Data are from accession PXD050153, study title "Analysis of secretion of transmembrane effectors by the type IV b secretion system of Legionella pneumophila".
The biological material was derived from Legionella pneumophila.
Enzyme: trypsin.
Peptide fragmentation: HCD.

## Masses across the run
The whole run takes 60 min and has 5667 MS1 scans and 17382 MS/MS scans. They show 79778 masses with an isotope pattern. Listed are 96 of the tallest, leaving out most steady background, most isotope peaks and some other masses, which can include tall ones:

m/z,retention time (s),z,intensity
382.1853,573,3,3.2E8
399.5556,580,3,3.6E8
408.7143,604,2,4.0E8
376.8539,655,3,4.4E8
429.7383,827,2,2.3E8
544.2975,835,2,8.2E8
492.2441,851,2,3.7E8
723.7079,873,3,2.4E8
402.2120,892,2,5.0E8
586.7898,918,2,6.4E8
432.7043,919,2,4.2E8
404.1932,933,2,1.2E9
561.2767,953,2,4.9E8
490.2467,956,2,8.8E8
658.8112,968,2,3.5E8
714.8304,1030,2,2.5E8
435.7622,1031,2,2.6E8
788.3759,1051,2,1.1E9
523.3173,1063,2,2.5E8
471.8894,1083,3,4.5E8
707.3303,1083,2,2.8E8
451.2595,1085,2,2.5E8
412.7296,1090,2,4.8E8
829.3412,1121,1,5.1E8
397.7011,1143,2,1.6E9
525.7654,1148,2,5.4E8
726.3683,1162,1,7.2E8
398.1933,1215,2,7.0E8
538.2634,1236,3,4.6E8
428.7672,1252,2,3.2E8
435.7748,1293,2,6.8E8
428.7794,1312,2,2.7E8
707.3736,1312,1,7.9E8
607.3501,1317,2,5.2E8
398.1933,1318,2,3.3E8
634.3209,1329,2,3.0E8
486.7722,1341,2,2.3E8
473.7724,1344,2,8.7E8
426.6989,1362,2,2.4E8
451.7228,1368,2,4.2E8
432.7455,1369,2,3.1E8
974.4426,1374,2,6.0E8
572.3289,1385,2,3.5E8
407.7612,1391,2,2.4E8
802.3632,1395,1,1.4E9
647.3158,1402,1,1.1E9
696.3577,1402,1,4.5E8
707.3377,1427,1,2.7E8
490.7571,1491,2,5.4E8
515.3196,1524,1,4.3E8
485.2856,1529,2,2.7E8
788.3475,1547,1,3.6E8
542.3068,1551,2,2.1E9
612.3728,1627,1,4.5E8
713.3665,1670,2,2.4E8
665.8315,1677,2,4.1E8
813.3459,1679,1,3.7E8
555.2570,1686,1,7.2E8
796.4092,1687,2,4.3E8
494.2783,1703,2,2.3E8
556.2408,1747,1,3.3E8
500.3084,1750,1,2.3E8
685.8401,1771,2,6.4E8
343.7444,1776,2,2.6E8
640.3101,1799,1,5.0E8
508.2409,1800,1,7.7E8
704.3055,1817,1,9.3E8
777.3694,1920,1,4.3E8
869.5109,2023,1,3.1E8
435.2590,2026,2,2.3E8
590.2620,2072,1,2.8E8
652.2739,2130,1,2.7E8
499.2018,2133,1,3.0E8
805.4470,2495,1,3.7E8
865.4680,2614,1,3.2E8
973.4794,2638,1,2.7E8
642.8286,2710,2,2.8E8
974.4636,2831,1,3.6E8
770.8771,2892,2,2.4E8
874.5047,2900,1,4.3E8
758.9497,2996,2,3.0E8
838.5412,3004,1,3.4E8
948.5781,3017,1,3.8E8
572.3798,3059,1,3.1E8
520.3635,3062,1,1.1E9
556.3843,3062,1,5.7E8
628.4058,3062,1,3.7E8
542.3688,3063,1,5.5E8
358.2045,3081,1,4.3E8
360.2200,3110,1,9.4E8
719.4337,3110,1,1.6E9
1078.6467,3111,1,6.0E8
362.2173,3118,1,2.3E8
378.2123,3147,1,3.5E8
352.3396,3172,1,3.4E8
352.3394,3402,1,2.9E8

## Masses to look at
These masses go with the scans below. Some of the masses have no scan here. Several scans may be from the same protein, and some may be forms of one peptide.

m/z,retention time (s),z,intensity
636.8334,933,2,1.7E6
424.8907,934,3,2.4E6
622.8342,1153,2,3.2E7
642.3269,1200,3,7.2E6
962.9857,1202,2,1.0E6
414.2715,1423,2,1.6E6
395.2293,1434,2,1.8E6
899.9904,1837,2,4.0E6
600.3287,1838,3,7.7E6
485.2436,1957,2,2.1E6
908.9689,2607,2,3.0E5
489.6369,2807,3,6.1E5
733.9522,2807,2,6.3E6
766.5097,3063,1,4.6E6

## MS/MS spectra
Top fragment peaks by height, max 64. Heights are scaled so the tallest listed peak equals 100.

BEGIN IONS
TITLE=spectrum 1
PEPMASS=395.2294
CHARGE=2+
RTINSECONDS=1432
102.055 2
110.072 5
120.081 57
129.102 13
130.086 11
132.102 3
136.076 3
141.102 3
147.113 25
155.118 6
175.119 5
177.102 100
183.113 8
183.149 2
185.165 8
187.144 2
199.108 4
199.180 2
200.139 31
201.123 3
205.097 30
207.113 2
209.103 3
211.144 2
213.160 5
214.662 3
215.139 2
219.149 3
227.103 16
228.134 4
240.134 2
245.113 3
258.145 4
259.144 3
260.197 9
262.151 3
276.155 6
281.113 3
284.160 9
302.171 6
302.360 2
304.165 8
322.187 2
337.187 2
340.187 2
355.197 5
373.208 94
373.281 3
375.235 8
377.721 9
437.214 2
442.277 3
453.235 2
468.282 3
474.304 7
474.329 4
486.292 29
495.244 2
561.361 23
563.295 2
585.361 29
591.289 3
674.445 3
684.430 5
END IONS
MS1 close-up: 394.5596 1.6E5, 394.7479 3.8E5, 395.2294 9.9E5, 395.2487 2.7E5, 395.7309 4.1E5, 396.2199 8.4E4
Marked peaks: 147.113 y(1)+ | 276.155 y(2)+ | 373.208 y(3)+ | 486.292 y(4)+ | 585.361 y(5)+ | 205.097 b(2)+ | 304.165 b(3)+ | 129.102 y(1)-H2O+ | 130.086 y(1)-NH3+ | 258.145 y(2)-H2O+ | 355.197 y(3)-H2O+ | 468.282 y(4)-H2O+ | 177.102 a(2)+ | 183.149 int LP-CO | 185.165 int VL-CO | 199.108 int PE-CO | 211.144 int LP | 213.160 int VL | 227.103 int PE | 340.187 int LPE | 102.055 imm. E | 120.081 imm. F
Putative peptide: GFVLPEK
Match confidence: 0.95
From: Enhanced entry protein EnhB (JBK99_11455, A0AAN2UXY0)

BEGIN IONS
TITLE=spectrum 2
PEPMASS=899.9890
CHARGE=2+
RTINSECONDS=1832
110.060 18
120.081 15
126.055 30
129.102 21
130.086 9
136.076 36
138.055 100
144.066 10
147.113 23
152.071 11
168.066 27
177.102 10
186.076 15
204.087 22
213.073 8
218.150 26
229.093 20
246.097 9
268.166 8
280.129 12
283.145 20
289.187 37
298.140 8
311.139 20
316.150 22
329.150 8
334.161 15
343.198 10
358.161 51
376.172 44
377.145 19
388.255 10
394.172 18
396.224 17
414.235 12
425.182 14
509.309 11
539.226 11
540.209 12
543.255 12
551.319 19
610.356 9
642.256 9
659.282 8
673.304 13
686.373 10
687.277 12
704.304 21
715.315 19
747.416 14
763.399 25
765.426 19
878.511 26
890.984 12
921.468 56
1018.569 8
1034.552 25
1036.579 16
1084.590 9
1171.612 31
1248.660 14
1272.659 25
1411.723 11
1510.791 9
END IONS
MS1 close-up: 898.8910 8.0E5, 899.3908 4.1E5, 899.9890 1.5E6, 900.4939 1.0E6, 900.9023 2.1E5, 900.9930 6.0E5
Marked peaks: 147.113 y(1)+ | 218.150 y(2)+ | 289.187 y(3)+ | 388.255 y(4)+ | 551.319 y(5)+ | 763.399 y(7)+ | 921.468 y(9)+ | 1034.552 y(10)+ | 1171.612 y(11)+ | 1272.659 y(12)+ | 343.198 b(4)+ | 414.235 b(5)+ | 765.426 b(8)+ | 878.511 b(9)+ | 1036.579 b(11)+ | 1248.660 b(13)+ | 1411.723 b(14)+ | 1510.791 b(15)+ | 129.102 y(1)-H2O+ | 130.086 y(1)-NH3+ | 268.166 b(3)-H2O+ | 396.224 b(5)-H2O+ | 509.309 b(6)-H2O+ | 610.356 b(7)-H2O+ | 747.416 b(8)-H2O+ | 1018.569 b(11)-H2O+ | 890.984 precursor-H2O++ | 136.076 imm. Y
Putative peptide: ATIGALTHIGTPDYVAAK
Match confidence: 0.99
From: Small ribosomal subunit protein uS5 (rpsE, Q5ZYM6)

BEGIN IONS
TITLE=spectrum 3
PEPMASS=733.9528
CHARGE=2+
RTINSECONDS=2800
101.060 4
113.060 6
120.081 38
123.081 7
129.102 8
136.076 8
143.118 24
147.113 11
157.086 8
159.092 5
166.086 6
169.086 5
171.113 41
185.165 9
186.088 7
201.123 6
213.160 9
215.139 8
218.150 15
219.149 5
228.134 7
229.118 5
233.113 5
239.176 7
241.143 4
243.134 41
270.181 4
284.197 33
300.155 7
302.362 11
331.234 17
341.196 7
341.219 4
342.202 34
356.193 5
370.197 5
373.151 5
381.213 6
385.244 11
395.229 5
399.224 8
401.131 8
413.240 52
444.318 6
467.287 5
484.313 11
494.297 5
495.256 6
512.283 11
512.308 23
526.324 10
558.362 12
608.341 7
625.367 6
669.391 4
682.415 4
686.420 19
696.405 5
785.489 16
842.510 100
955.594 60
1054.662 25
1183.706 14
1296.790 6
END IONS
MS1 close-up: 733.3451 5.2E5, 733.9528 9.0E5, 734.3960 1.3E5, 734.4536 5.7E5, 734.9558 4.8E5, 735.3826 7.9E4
Marked peaks: 147.113 y(1)+ | 218.150 y(2)+ | 331.234 y(3)+ | 444.318 y(4)+ | 558.362 y(5)+ | 686.420 y(6)+ | 785.489 y(7)+ | 842.510 y(8)+ | 955.594 y(9)+ | 1054.662 y(10)+ | 1183.706 y(11)+ | 1296.790 y(12)+ | 171.113 b(2)+ | 284.197 b(3)+ | 413.240 b(4)+ | 512.308 b(5)+ | 682.415 b(7)+ | 129.102 y(1)-H2O+ | 201.123 y(2)-NH3+ | 669.391 y(6)-NH3+ | 395.229 b(4)-H2O+ | 494.297 b(5)-H2O+ | 143.118 a(2)+ | 385.244 a(4)+ | 484.313 a(5)+ | 185.165 int VL-CO | 213.160 int VL | 215.139 int LE-CO | 228.134 int VQ | 229.118 int EV | 243.134 int LE | 270.181 int VLG | 341.219 int NIL | 342.202 int VLE | 356.193 int QNI | 399.224 int EVLG
Putative peptide: AVLEVLGVQNILAK
Match confidence: 0.99
From: Small ribosomal subunit protein uS5 (rpsE, Q5ZYM6)

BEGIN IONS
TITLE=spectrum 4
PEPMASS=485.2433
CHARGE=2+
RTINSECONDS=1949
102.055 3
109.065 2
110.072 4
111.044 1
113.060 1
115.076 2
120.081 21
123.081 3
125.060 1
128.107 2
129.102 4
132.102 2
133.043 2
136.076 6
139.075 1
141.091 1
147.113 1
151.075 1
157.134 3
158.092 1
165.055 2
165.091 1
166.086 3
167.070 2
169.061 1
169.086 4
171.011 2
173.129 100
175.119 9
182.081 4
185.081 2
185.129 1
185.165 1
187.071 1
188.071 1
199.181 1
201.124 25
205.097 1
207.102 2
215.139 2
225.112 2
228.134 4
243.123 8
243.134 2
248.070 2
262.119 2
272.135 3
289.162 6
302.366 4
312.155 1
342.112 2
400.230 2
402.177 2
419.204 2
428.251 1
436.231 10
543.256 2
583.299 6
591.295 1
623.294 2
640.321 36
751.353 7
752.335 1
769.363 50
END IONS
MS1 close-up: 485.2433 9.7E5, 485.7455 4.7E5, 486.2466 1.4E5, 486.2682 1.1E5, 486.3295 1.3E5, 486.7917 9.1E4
Marked peaks: 175.119 y(1)+ | 289.162 y(2)+ | 436.231 y(3)+ | 583.299 y(4)+ | 640.321 y(5)+ | 769.363 y(6)+ | 201.124 b(2)+ | 158.092 y(1)-NH3+ | 272.135 y(2)-NH3+ | 419.204 y(3)-NH3+ | 623.294 y(5)-NH3+ | 751.353 y(6)-H2O+ | 752.335 y(6)-NH3+ | 312.155 b(3)-H2O+ | 173.129 a(2)+ | 169.061 int EG-H2O | 187.071 int EG | 205.097 int GF | 215.139 int LE-CO | 243.134 int LE | 262.119 int FN | 102.055 imm. E | 120.081 imm. F
Putative peptide: SLEGFFNR
Match confidence: 0.99
From: Outer membrane beta-barrel protein (JBJ86_02645, A0AAN5PHE2)

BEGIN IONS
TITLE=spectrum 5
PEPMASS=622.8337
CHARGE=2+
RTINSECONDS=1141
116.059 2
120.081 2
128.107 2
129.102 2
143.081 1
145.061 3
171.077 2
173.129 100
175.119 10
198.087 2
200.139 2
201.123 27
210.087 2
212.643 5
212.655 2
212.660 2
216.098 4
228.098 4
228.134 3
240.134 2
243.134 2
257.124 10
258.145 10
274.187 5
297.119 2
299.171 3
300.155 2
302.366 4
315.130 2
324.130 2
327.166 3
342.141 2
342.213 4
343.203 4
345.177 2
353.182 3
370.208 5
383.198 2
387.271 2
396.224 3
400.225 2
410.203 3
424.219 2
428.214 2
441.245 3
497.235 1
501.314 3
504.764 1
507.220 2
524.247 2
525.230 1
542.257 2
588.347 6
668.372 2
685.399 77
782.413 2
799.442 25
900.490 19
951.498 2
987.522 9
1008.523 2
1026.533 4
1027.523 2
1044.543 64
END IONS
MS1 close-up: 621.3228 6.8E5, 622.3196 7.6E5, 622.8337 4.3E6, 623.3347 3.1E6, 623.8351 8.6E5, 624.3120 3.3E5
Marked peaks: 175.119 y(1)+ | 274.187 y(2)+ | 387.271 y(3)+ | 501.314 y(4)+ | 588.347 y(5)+ | 685.399 y(6)+ | 343.203 y(6)++ | 799.442 y(7)+ | 400.225 y(7)++ | 900.490 y(8)+ | 987.522 y(9)+ | 1044.543 y(10)+ | 201.123 b(2)+ | 258.145 b(3)+ | 345.177 b(4)+ | 668.372 y(6)-NH3+ | 782.413 y(7)-NH3+ | 1026.533 y(10)-H2O+ | 1027.523 y(10)-NH3+ | 240.134 b(3)-H2O+ | 327.166 b(4)-H2O+ | 428.214 b(5)-H2O+ | 542.257 b(6)-H2O+ | 173.129 a(2)+ | 145.061 int GS | 198.087 int TN-H2O | 200.139 int NI-CO | 216.098 int TN | 228.134 int NI
Putative peptide: SIGSTNPSNIVR
Match confidence: 0.99
From: Small ribosomal subunit protein uS5 (rpsE, Q5ZYM6)

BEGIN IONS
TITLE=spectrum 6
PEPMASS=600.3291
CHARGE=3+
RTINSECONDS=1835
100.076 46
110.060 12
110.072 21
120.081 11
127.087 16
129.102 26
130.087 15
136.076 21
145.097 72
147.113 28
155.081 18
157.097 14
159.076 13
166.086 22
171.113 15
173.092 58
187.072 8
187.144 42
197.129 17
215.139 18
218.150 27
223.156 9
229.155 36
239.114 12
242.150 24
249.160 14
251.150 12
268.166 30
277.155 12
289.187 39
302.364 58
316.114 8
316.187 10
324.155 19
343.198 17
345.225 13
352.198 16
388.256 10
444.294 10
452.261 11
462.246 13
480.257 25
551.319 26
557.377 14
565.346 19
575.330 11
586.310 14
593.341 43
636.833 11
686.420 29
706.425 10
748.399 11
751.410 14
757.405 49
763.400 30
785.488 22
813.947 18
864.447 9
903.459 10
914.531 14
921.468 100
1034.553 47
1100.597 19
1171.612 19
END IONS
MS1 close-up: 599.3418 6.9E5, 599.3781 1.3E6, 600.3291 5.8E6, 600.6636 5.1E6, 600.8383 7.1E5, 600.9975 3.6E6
Same neutral mass as scan 2, at another charge and at about the same time. The peaks in common include that scan's y(2)+, y(3)+, y(4)+, y(5)+, y(7)+, y(9)+, y(10)+ and y(11)+.
Marked peaks: 147.113 y(1)+ | 218.150 y(2)+ | 289.187 y(3)+ | 145.097 y(3)++ | 388.256 y(4)+ | 551.319 y(5)+ | 763.400 y(7)+ | 864.447 y(8)+ | 921.468 y(9)+ | 1034.553 y(10)+ | 1171.612 y(11)+ | 586.310 y(11)++ | 636.833 y(12)++ | 757.405 y(15)++ | 813.947 y(16)++ | 173.092 b(2)+ | 343.198 b(4)+ | 129.102 y(1)-H2O+ | 130.087 y(1)-NH3+ | 903.459 y(9)-H2O+ | 748.399 y(15)-H2O++ | 155.081 b(2)-H2O+ | 268.166 b(3)-H2O+ | 159.076 int GT | 171.113 int IG | 187.144 int TI-CO | 197.129 int TI-H2O | 215.139 int TI | 223.156 int HI-CO | 239.114 int TH | 242.150 int IGA | 251.150 int HI | 352.198 int LTH | 110.072 imm. H | 136.076 imm. Y
Putative peptide: ATIGALTHIGTPDYVAAK
Match confidence: 0.99
From: Small ribosomal subunit protein uS5 (rpsE, Q5ZYM6)
Probably co-isolated: VGEEVEIVGIR [z=2] - 157.097 b(2)+ | 345.225 y(3)+ | 444.294 y(4)+ | 557.377 y(5)+ | 686.420 y(6)+ | 785.488 y(7)+ | 914.531 y(8)+ | 1100.597 y(10)+

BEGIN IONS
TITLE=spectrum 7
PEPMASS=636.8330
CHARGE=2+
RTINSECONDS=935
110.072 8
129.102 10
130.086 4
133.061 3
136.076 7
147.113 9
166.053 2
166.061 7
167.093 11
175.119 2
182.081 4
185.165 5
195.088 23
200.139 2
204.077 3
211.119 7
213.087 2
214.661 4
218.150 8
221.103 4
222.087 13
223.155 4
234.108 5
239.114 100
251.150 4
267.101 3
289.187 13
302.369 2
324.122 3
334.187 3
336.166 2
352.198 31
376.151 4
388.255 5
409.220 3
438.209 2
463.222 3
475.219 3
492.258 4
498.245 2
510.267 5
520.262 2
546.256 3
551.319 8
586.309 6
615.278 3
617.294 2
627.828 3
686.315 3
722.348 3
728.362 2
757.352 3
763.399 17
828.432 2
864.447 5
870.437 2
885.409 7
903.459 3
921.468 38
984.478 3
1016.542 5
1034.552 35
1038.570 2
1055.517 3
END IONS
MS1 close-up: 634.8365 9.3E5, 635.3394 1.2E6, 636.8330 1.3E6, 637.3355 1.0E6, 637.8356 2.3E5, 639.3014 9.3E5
Against scan 2, the neutral mass is about 526.31 Da lighter. Recurring here: that scan's y(1)+, y(2)+, y(3)+, y(4)+, y(5)+, y(7)+, y(9)+ and y(10)+. Shifted by that mass: that scan's b(8)+ to 239.114 (b(2)+ here), b(9)+ to 352.198 (b(3)+ here), b(11)+ to 510.267 (b(5)+ here), b(13)+ to 722.348 (b(7)+ here), b(14)+ to 885.409 (b(8)+ here).
Marked peaks: 147.113 y(1)+ | 218.150 y(2)+ | 289.187 y(3)+ | 388.255 y(4)+ | 551.319 y(5)+ | 763.399 y(7)+ | 864.447 y(8)+ | 921.468 y(9)+ | 1034.552 y(10)+ | 586.309 y(11)++ | 239.114 b(2)+ | 352.198 b(3)+ | 409.220 b(4)+ | 510.267 b(5)+ | 722.348 b(7)+ | 885.409 b(8)+ | 984.478 b(9)+ | 1055.517 b(10)+ | 129.102 y(1)-H2O+ | 130.086 y(1)-NH3+ | 200.139 y(2)-H2O+ | 903.459 y(9)-H2O+ | 1016.542 y(10)-H2O+ | 221.103 b(2)-H2O+ | 334.187 b(3)-H2O+ | 492.258 b(5)-H2O+ | 211.119 a(2)+ | 627.828 precursor-H2O++ | 213.087 int PD | 223.155 int HI-CO | 251.150 int HI | 376.151 int PDY | 475.219 int PDYV | 546.256 int PDYVA | 617.294 int PDYVAA | 110.072 imm. H | 136.076 imm. Y
Putative peptide: THIGTPDYVAAK
Match confidence: 0.99
From: Small ribosomal subunit protein uS5 (rpsE, Q5ZYM6)

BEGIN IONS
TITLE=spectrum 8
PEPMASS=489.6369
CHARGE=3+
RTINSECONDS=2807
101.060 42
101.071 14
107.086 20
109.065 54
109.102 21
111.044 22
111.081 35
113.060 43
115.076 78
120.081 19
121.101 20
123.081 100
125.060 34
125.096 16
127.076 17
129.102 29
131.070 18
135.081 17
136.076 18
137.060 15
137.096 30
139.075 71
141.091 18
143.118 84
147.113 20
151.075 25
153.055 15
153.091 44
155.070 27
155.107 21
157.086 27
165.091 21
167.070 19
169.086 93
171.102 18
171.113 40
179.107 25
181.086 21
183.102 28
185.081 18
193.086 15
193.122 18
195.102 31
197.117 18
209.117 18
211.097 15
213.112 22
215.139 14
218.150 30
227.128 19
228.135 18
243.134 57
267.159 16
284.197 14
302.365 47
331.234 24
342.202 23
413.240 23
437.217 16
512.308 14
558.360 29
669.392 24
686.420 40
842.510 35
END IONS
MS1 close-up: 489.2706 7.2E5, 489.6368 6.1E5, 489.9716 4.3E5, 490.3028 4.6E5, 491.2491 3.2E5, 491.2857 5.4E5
The same neutral mass as scan 3, at another charge and at about the same time. Recurring here: that scan's b(4)+, b(5)+, y(1)+, y(2)+, y(3)+, y(5)+, y(6)+ and y(8)+.
Marked peaks: 147.113 y(1)+ | 218.150 y(2)+ | 331.234 y(3)+ | 558.360 y(5)+ | 686.420 y(6)+ | 842.510 y(8)+ | 171.113 b(2)+ | 284.197 b(3)+ | 413.240 b(4)+ | 512.308 b(5)+ | 129.102 y(1)-H2O+ | 669.392 y(6)-NH3+ | 143.118 a(2)+ | 342.202 int VLE | 101.071 imm. Q
Putative peptide: AVLEVLGVQNILAK
Match confidence: 0.99
From: Small ribosomal subunit protein uS5 (rpsE, Q5ZYM6)

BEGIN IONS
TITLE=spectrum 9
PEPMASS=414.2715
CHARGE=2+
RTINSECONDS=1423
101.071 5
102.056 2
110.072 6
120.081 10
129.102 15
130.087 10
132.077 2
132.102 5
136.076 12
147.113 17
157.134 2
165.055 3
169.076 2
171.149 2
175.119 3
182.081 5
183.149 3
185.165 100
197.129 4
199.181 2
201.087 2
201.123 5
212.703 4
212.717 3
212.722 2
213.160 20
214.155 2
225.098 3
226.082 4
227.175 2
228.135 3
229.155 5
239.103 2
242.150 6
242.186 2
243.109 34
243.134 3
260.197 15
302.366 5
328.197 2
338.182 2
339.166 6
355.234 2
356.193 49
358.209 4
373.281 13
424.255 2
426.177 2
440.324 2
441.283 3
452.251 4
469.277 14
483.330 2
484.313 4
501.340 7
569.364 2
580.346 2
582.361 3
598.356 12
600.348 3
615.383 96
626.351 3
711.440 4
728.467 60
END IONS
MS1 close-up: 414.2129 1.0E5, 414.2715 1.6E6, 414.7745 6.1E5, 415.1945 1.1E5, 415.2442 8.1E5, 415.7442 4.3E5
Marked peaks: 147.113 y(1)+ | 260.197 y(2)+ | 373.281 y(3)+ | 501.340 y(4)+ | 615.383 y(5)+ | 728.467 y(6)+ | 213.160 b(2)+ | 129.102 y(1)-H2O+ | 130.087 y(1)-NH3+ | 242.186 y(2)-H2O+ | 483.330 y(4)-H2O+ | 484.313 y(4)-NH3+ | 598.356 y(5)-NH3+ | 711.440 y(6)-NH3+ | 185.165 a(2)+ | 199.181 int LL-CO | 214.155 int QL-CO | 227.175 int LL | 228.135 int LN | 242.150 int QL | 243.109 int NQ | 355.234 int QLL | 356.193 int LNQ | 469.277 int LNQL | 101.071 imm. Q
Putative peptide: VLNQLLK
Match confidence: 0.99
From: Glycosyltransferase family 2 protein (C3928_04590, A0A2S6F1L0)

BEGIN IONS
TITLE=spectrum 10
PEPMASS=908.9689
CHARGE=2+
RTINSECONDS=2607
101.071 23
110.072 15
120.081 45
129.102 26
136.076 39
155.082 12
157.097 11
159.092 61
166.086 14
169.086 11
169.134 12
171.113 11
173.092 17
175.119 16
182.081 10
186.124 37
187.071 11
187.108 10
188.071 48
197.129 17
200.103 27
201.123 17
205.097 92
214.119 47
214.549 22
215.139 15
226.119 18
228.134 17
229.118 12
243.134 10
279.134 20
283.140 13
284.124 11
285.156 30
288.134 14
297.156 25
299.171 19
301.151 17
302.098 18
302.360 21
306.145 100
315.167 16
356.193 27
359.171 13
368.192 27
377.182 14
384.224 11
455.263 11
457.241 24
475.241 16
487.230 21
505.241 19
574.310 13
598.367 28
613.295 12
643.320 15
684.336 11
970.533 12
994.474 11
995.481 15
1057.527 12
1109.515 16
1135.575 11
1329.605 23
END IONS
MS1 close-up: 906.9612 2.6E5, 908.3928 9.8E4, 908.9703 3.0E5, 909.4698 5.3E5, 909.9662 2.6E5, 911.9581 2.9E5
Marked peaks: nothing assigned
Putative peptide: unidentified

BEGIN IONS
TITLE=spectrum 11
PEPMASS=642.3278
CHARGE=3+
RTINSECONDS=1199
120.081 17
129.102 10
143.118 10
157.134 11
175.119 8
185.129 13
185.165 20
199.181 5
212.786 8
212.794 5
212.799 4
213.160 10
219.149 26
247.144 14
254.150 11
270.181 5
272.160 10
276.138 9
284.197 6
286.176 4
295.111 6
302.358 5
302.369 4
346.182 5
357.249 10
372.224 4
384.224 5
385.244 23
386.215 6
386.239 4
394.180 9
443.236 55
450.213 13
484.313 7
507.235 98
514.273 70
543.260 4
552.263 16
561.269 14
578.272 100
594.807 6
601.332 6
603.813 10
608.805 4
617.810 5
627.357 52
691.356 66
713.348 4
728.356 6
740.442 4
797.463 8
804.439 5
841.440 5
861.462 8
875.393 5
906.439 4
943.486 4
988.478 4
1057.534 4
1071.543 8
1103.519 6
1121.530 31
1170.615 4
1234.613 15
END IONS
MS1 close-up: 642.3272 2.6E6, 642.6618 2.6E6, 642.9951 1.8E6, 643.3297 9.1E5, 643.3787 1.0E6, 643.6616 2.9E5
Marked peaks: 175.119 y(1)+ | 450.213 y(4)+ | 507.235 y(5)+ | 578.272 y(6)+ | 691.356 y(7)+ | 346.182 y(7)++ | 804.439 y(8)+ | 861.462 y(9)+ | 247.144 b(2)+ | 394.180 b(3)+ | 906.439 b(8)+ | 1121.530 b(11)+ | 561.269 b(11)++ | 1234.613 b(12)+ | 617.810 b(12)++ | 386.215 y(4)-CH4SO+ | 443.236 y(5)-CH4SO+ | 514.273 y(6)-CH4SO+ | 627.357 y(7)-CH4SO+ | 740.442 y(8)-CH4SO+ | 797.463 y(9)-CH4SO+ | 1057.534 b(11)-CH4SO+ | 1103.519 b(11)-H2O+ | 552.263 b(11)-H2O++ | 1170.615 b(12)-CH4SO+ | 608.805 b(12)-H2O++ | 219.149 a(2)+ | 157.134 int IA-CO | 185.129 int IA | 254.150 int TGI-H2O | 272.160 int TGI | 276.138 int M(ox)K | 284.197 int GII | 295.111 int FM(ox) | 384.224 int KPAS | 385.244 int TGII | 120.081 imm. F
Putative peptide: VFM(ox)KPASEGTGIIAGGAM(ox)R
Match confidence: 0.99
From: Small ribosomal subunit protein uS5 (rpsE, Q5ZYM6)

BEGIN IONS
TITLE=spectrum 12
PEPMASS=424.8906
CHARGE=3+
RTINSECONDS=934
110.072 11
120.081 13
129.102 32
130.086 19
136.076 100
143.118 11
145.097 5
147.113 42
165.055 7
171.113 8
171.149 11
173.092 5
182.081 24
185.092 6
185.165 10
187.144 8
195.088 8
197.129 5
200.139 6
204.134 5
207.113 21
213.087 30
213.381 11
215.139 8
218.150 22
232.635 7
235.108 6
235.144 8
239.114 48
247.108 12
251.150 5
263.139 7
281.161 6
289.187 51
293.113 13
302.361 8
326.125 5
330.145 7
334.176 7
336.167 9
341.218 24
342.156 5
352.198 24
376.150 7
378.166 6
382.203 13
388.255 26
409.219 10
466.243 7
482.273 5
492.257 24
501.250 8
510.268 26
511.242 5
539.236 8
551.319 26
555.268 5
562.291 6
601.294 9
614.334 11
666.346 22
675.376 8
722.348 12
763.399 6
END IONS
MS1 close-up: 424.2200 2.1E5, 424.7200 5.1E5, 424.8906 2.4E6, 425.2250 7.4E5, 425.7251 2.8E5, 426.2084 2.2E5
Same neutral mass as scan 7, in a different charge state and at about the same time. Recurring here: scan 7's b(5)+, b(7)+, y(1)+, y(2)+, y(3)+, y(4)+, y(5)+ and y(7)+.
Marked peaks: 147.113 y(1)+ | 218.150 y(2)+ | 289.187 y(3)+ | 145.097 y(3)++ | 388.255 y(4)+ | 551.319 y(5)+ | 666.346 y(6)+ | 763.399 y(7)+ | 382.203 y(7)++ | 239.114 b(2)+ | 352.198 b(3)+ | 409.219 b(4)+ | 510.268 b(5)+ | 722.348 b(7)+ | 129.102 y(1)-H2O+ | 130.086 y(1)-NH3+ | 200.139 y(2)-H2O+ | 492.257 b(5)-H2O+ | 482.273 a(5)+ | 143.118 int IG-CO | 171.113 int IG | 185.092 int PD-CO | 213.087 int PD | 235.144 int YV-CO | 251.150 int HI | 263.139 int YV | 334.176 int YVA | 376.150 int PDY | 378.166 int DYV | 110.072 imm. H | 136.076 imm. Y
Putative peptide: THIGTPDYVAAK
Match confidence: 0.99
From: Small ribosomal subunit protein uS5 (rpsE, Q5ZYM6)

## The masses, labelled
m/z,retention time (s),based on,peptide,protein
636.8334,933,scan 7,THIGTPDYVAAK,rpsE
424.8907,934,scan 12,THIGTPDYVAAK,rpsE
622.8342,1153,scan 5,SIGSTNPSNIVR,rpsE
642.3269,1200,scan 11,VFM(ox)KPASEGTGIIAGGAM(ox)R,rpsE
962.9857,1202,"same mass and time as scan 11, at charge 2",VFM(ox)KPASEGTGIIAGGAM(ox)R,rpsE
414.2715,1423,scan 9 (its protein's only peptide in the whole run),VLNQLLK,Glycosyltransferase family 2 protein (A0A2S6F1L0) (rests on one peptide)
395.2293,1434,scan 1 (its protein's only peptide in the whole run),GFVLPEK,Enhanced entry protein EnhB (A0AAN2UXY0) (rests on one peptide)
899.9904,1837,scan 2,ATIGALTHIGTPDYVAAK,rpsE
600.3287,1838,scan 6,ATIGALTHIGTPDYVAAK,rpsE
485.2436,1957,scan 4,SLEGFFNR,Outer membrane beta-barrel protein (A0AAN5PHE2)
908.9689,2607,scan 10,unlabelled,-
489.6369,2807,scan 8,AVLEVLGVQNILAK,rpsE
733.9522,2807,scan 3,AVLEVLGVQNILAK,rpsE
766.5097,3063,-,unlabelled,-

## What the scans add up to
- Scans 2, 3, 5, 6, 7, 8, 11 and 12: 5 peptides of Small ribosomal subunit protein uS5 (rpsE, Q5ZYM6). These scans cover residues 95-157 of its 168 residues.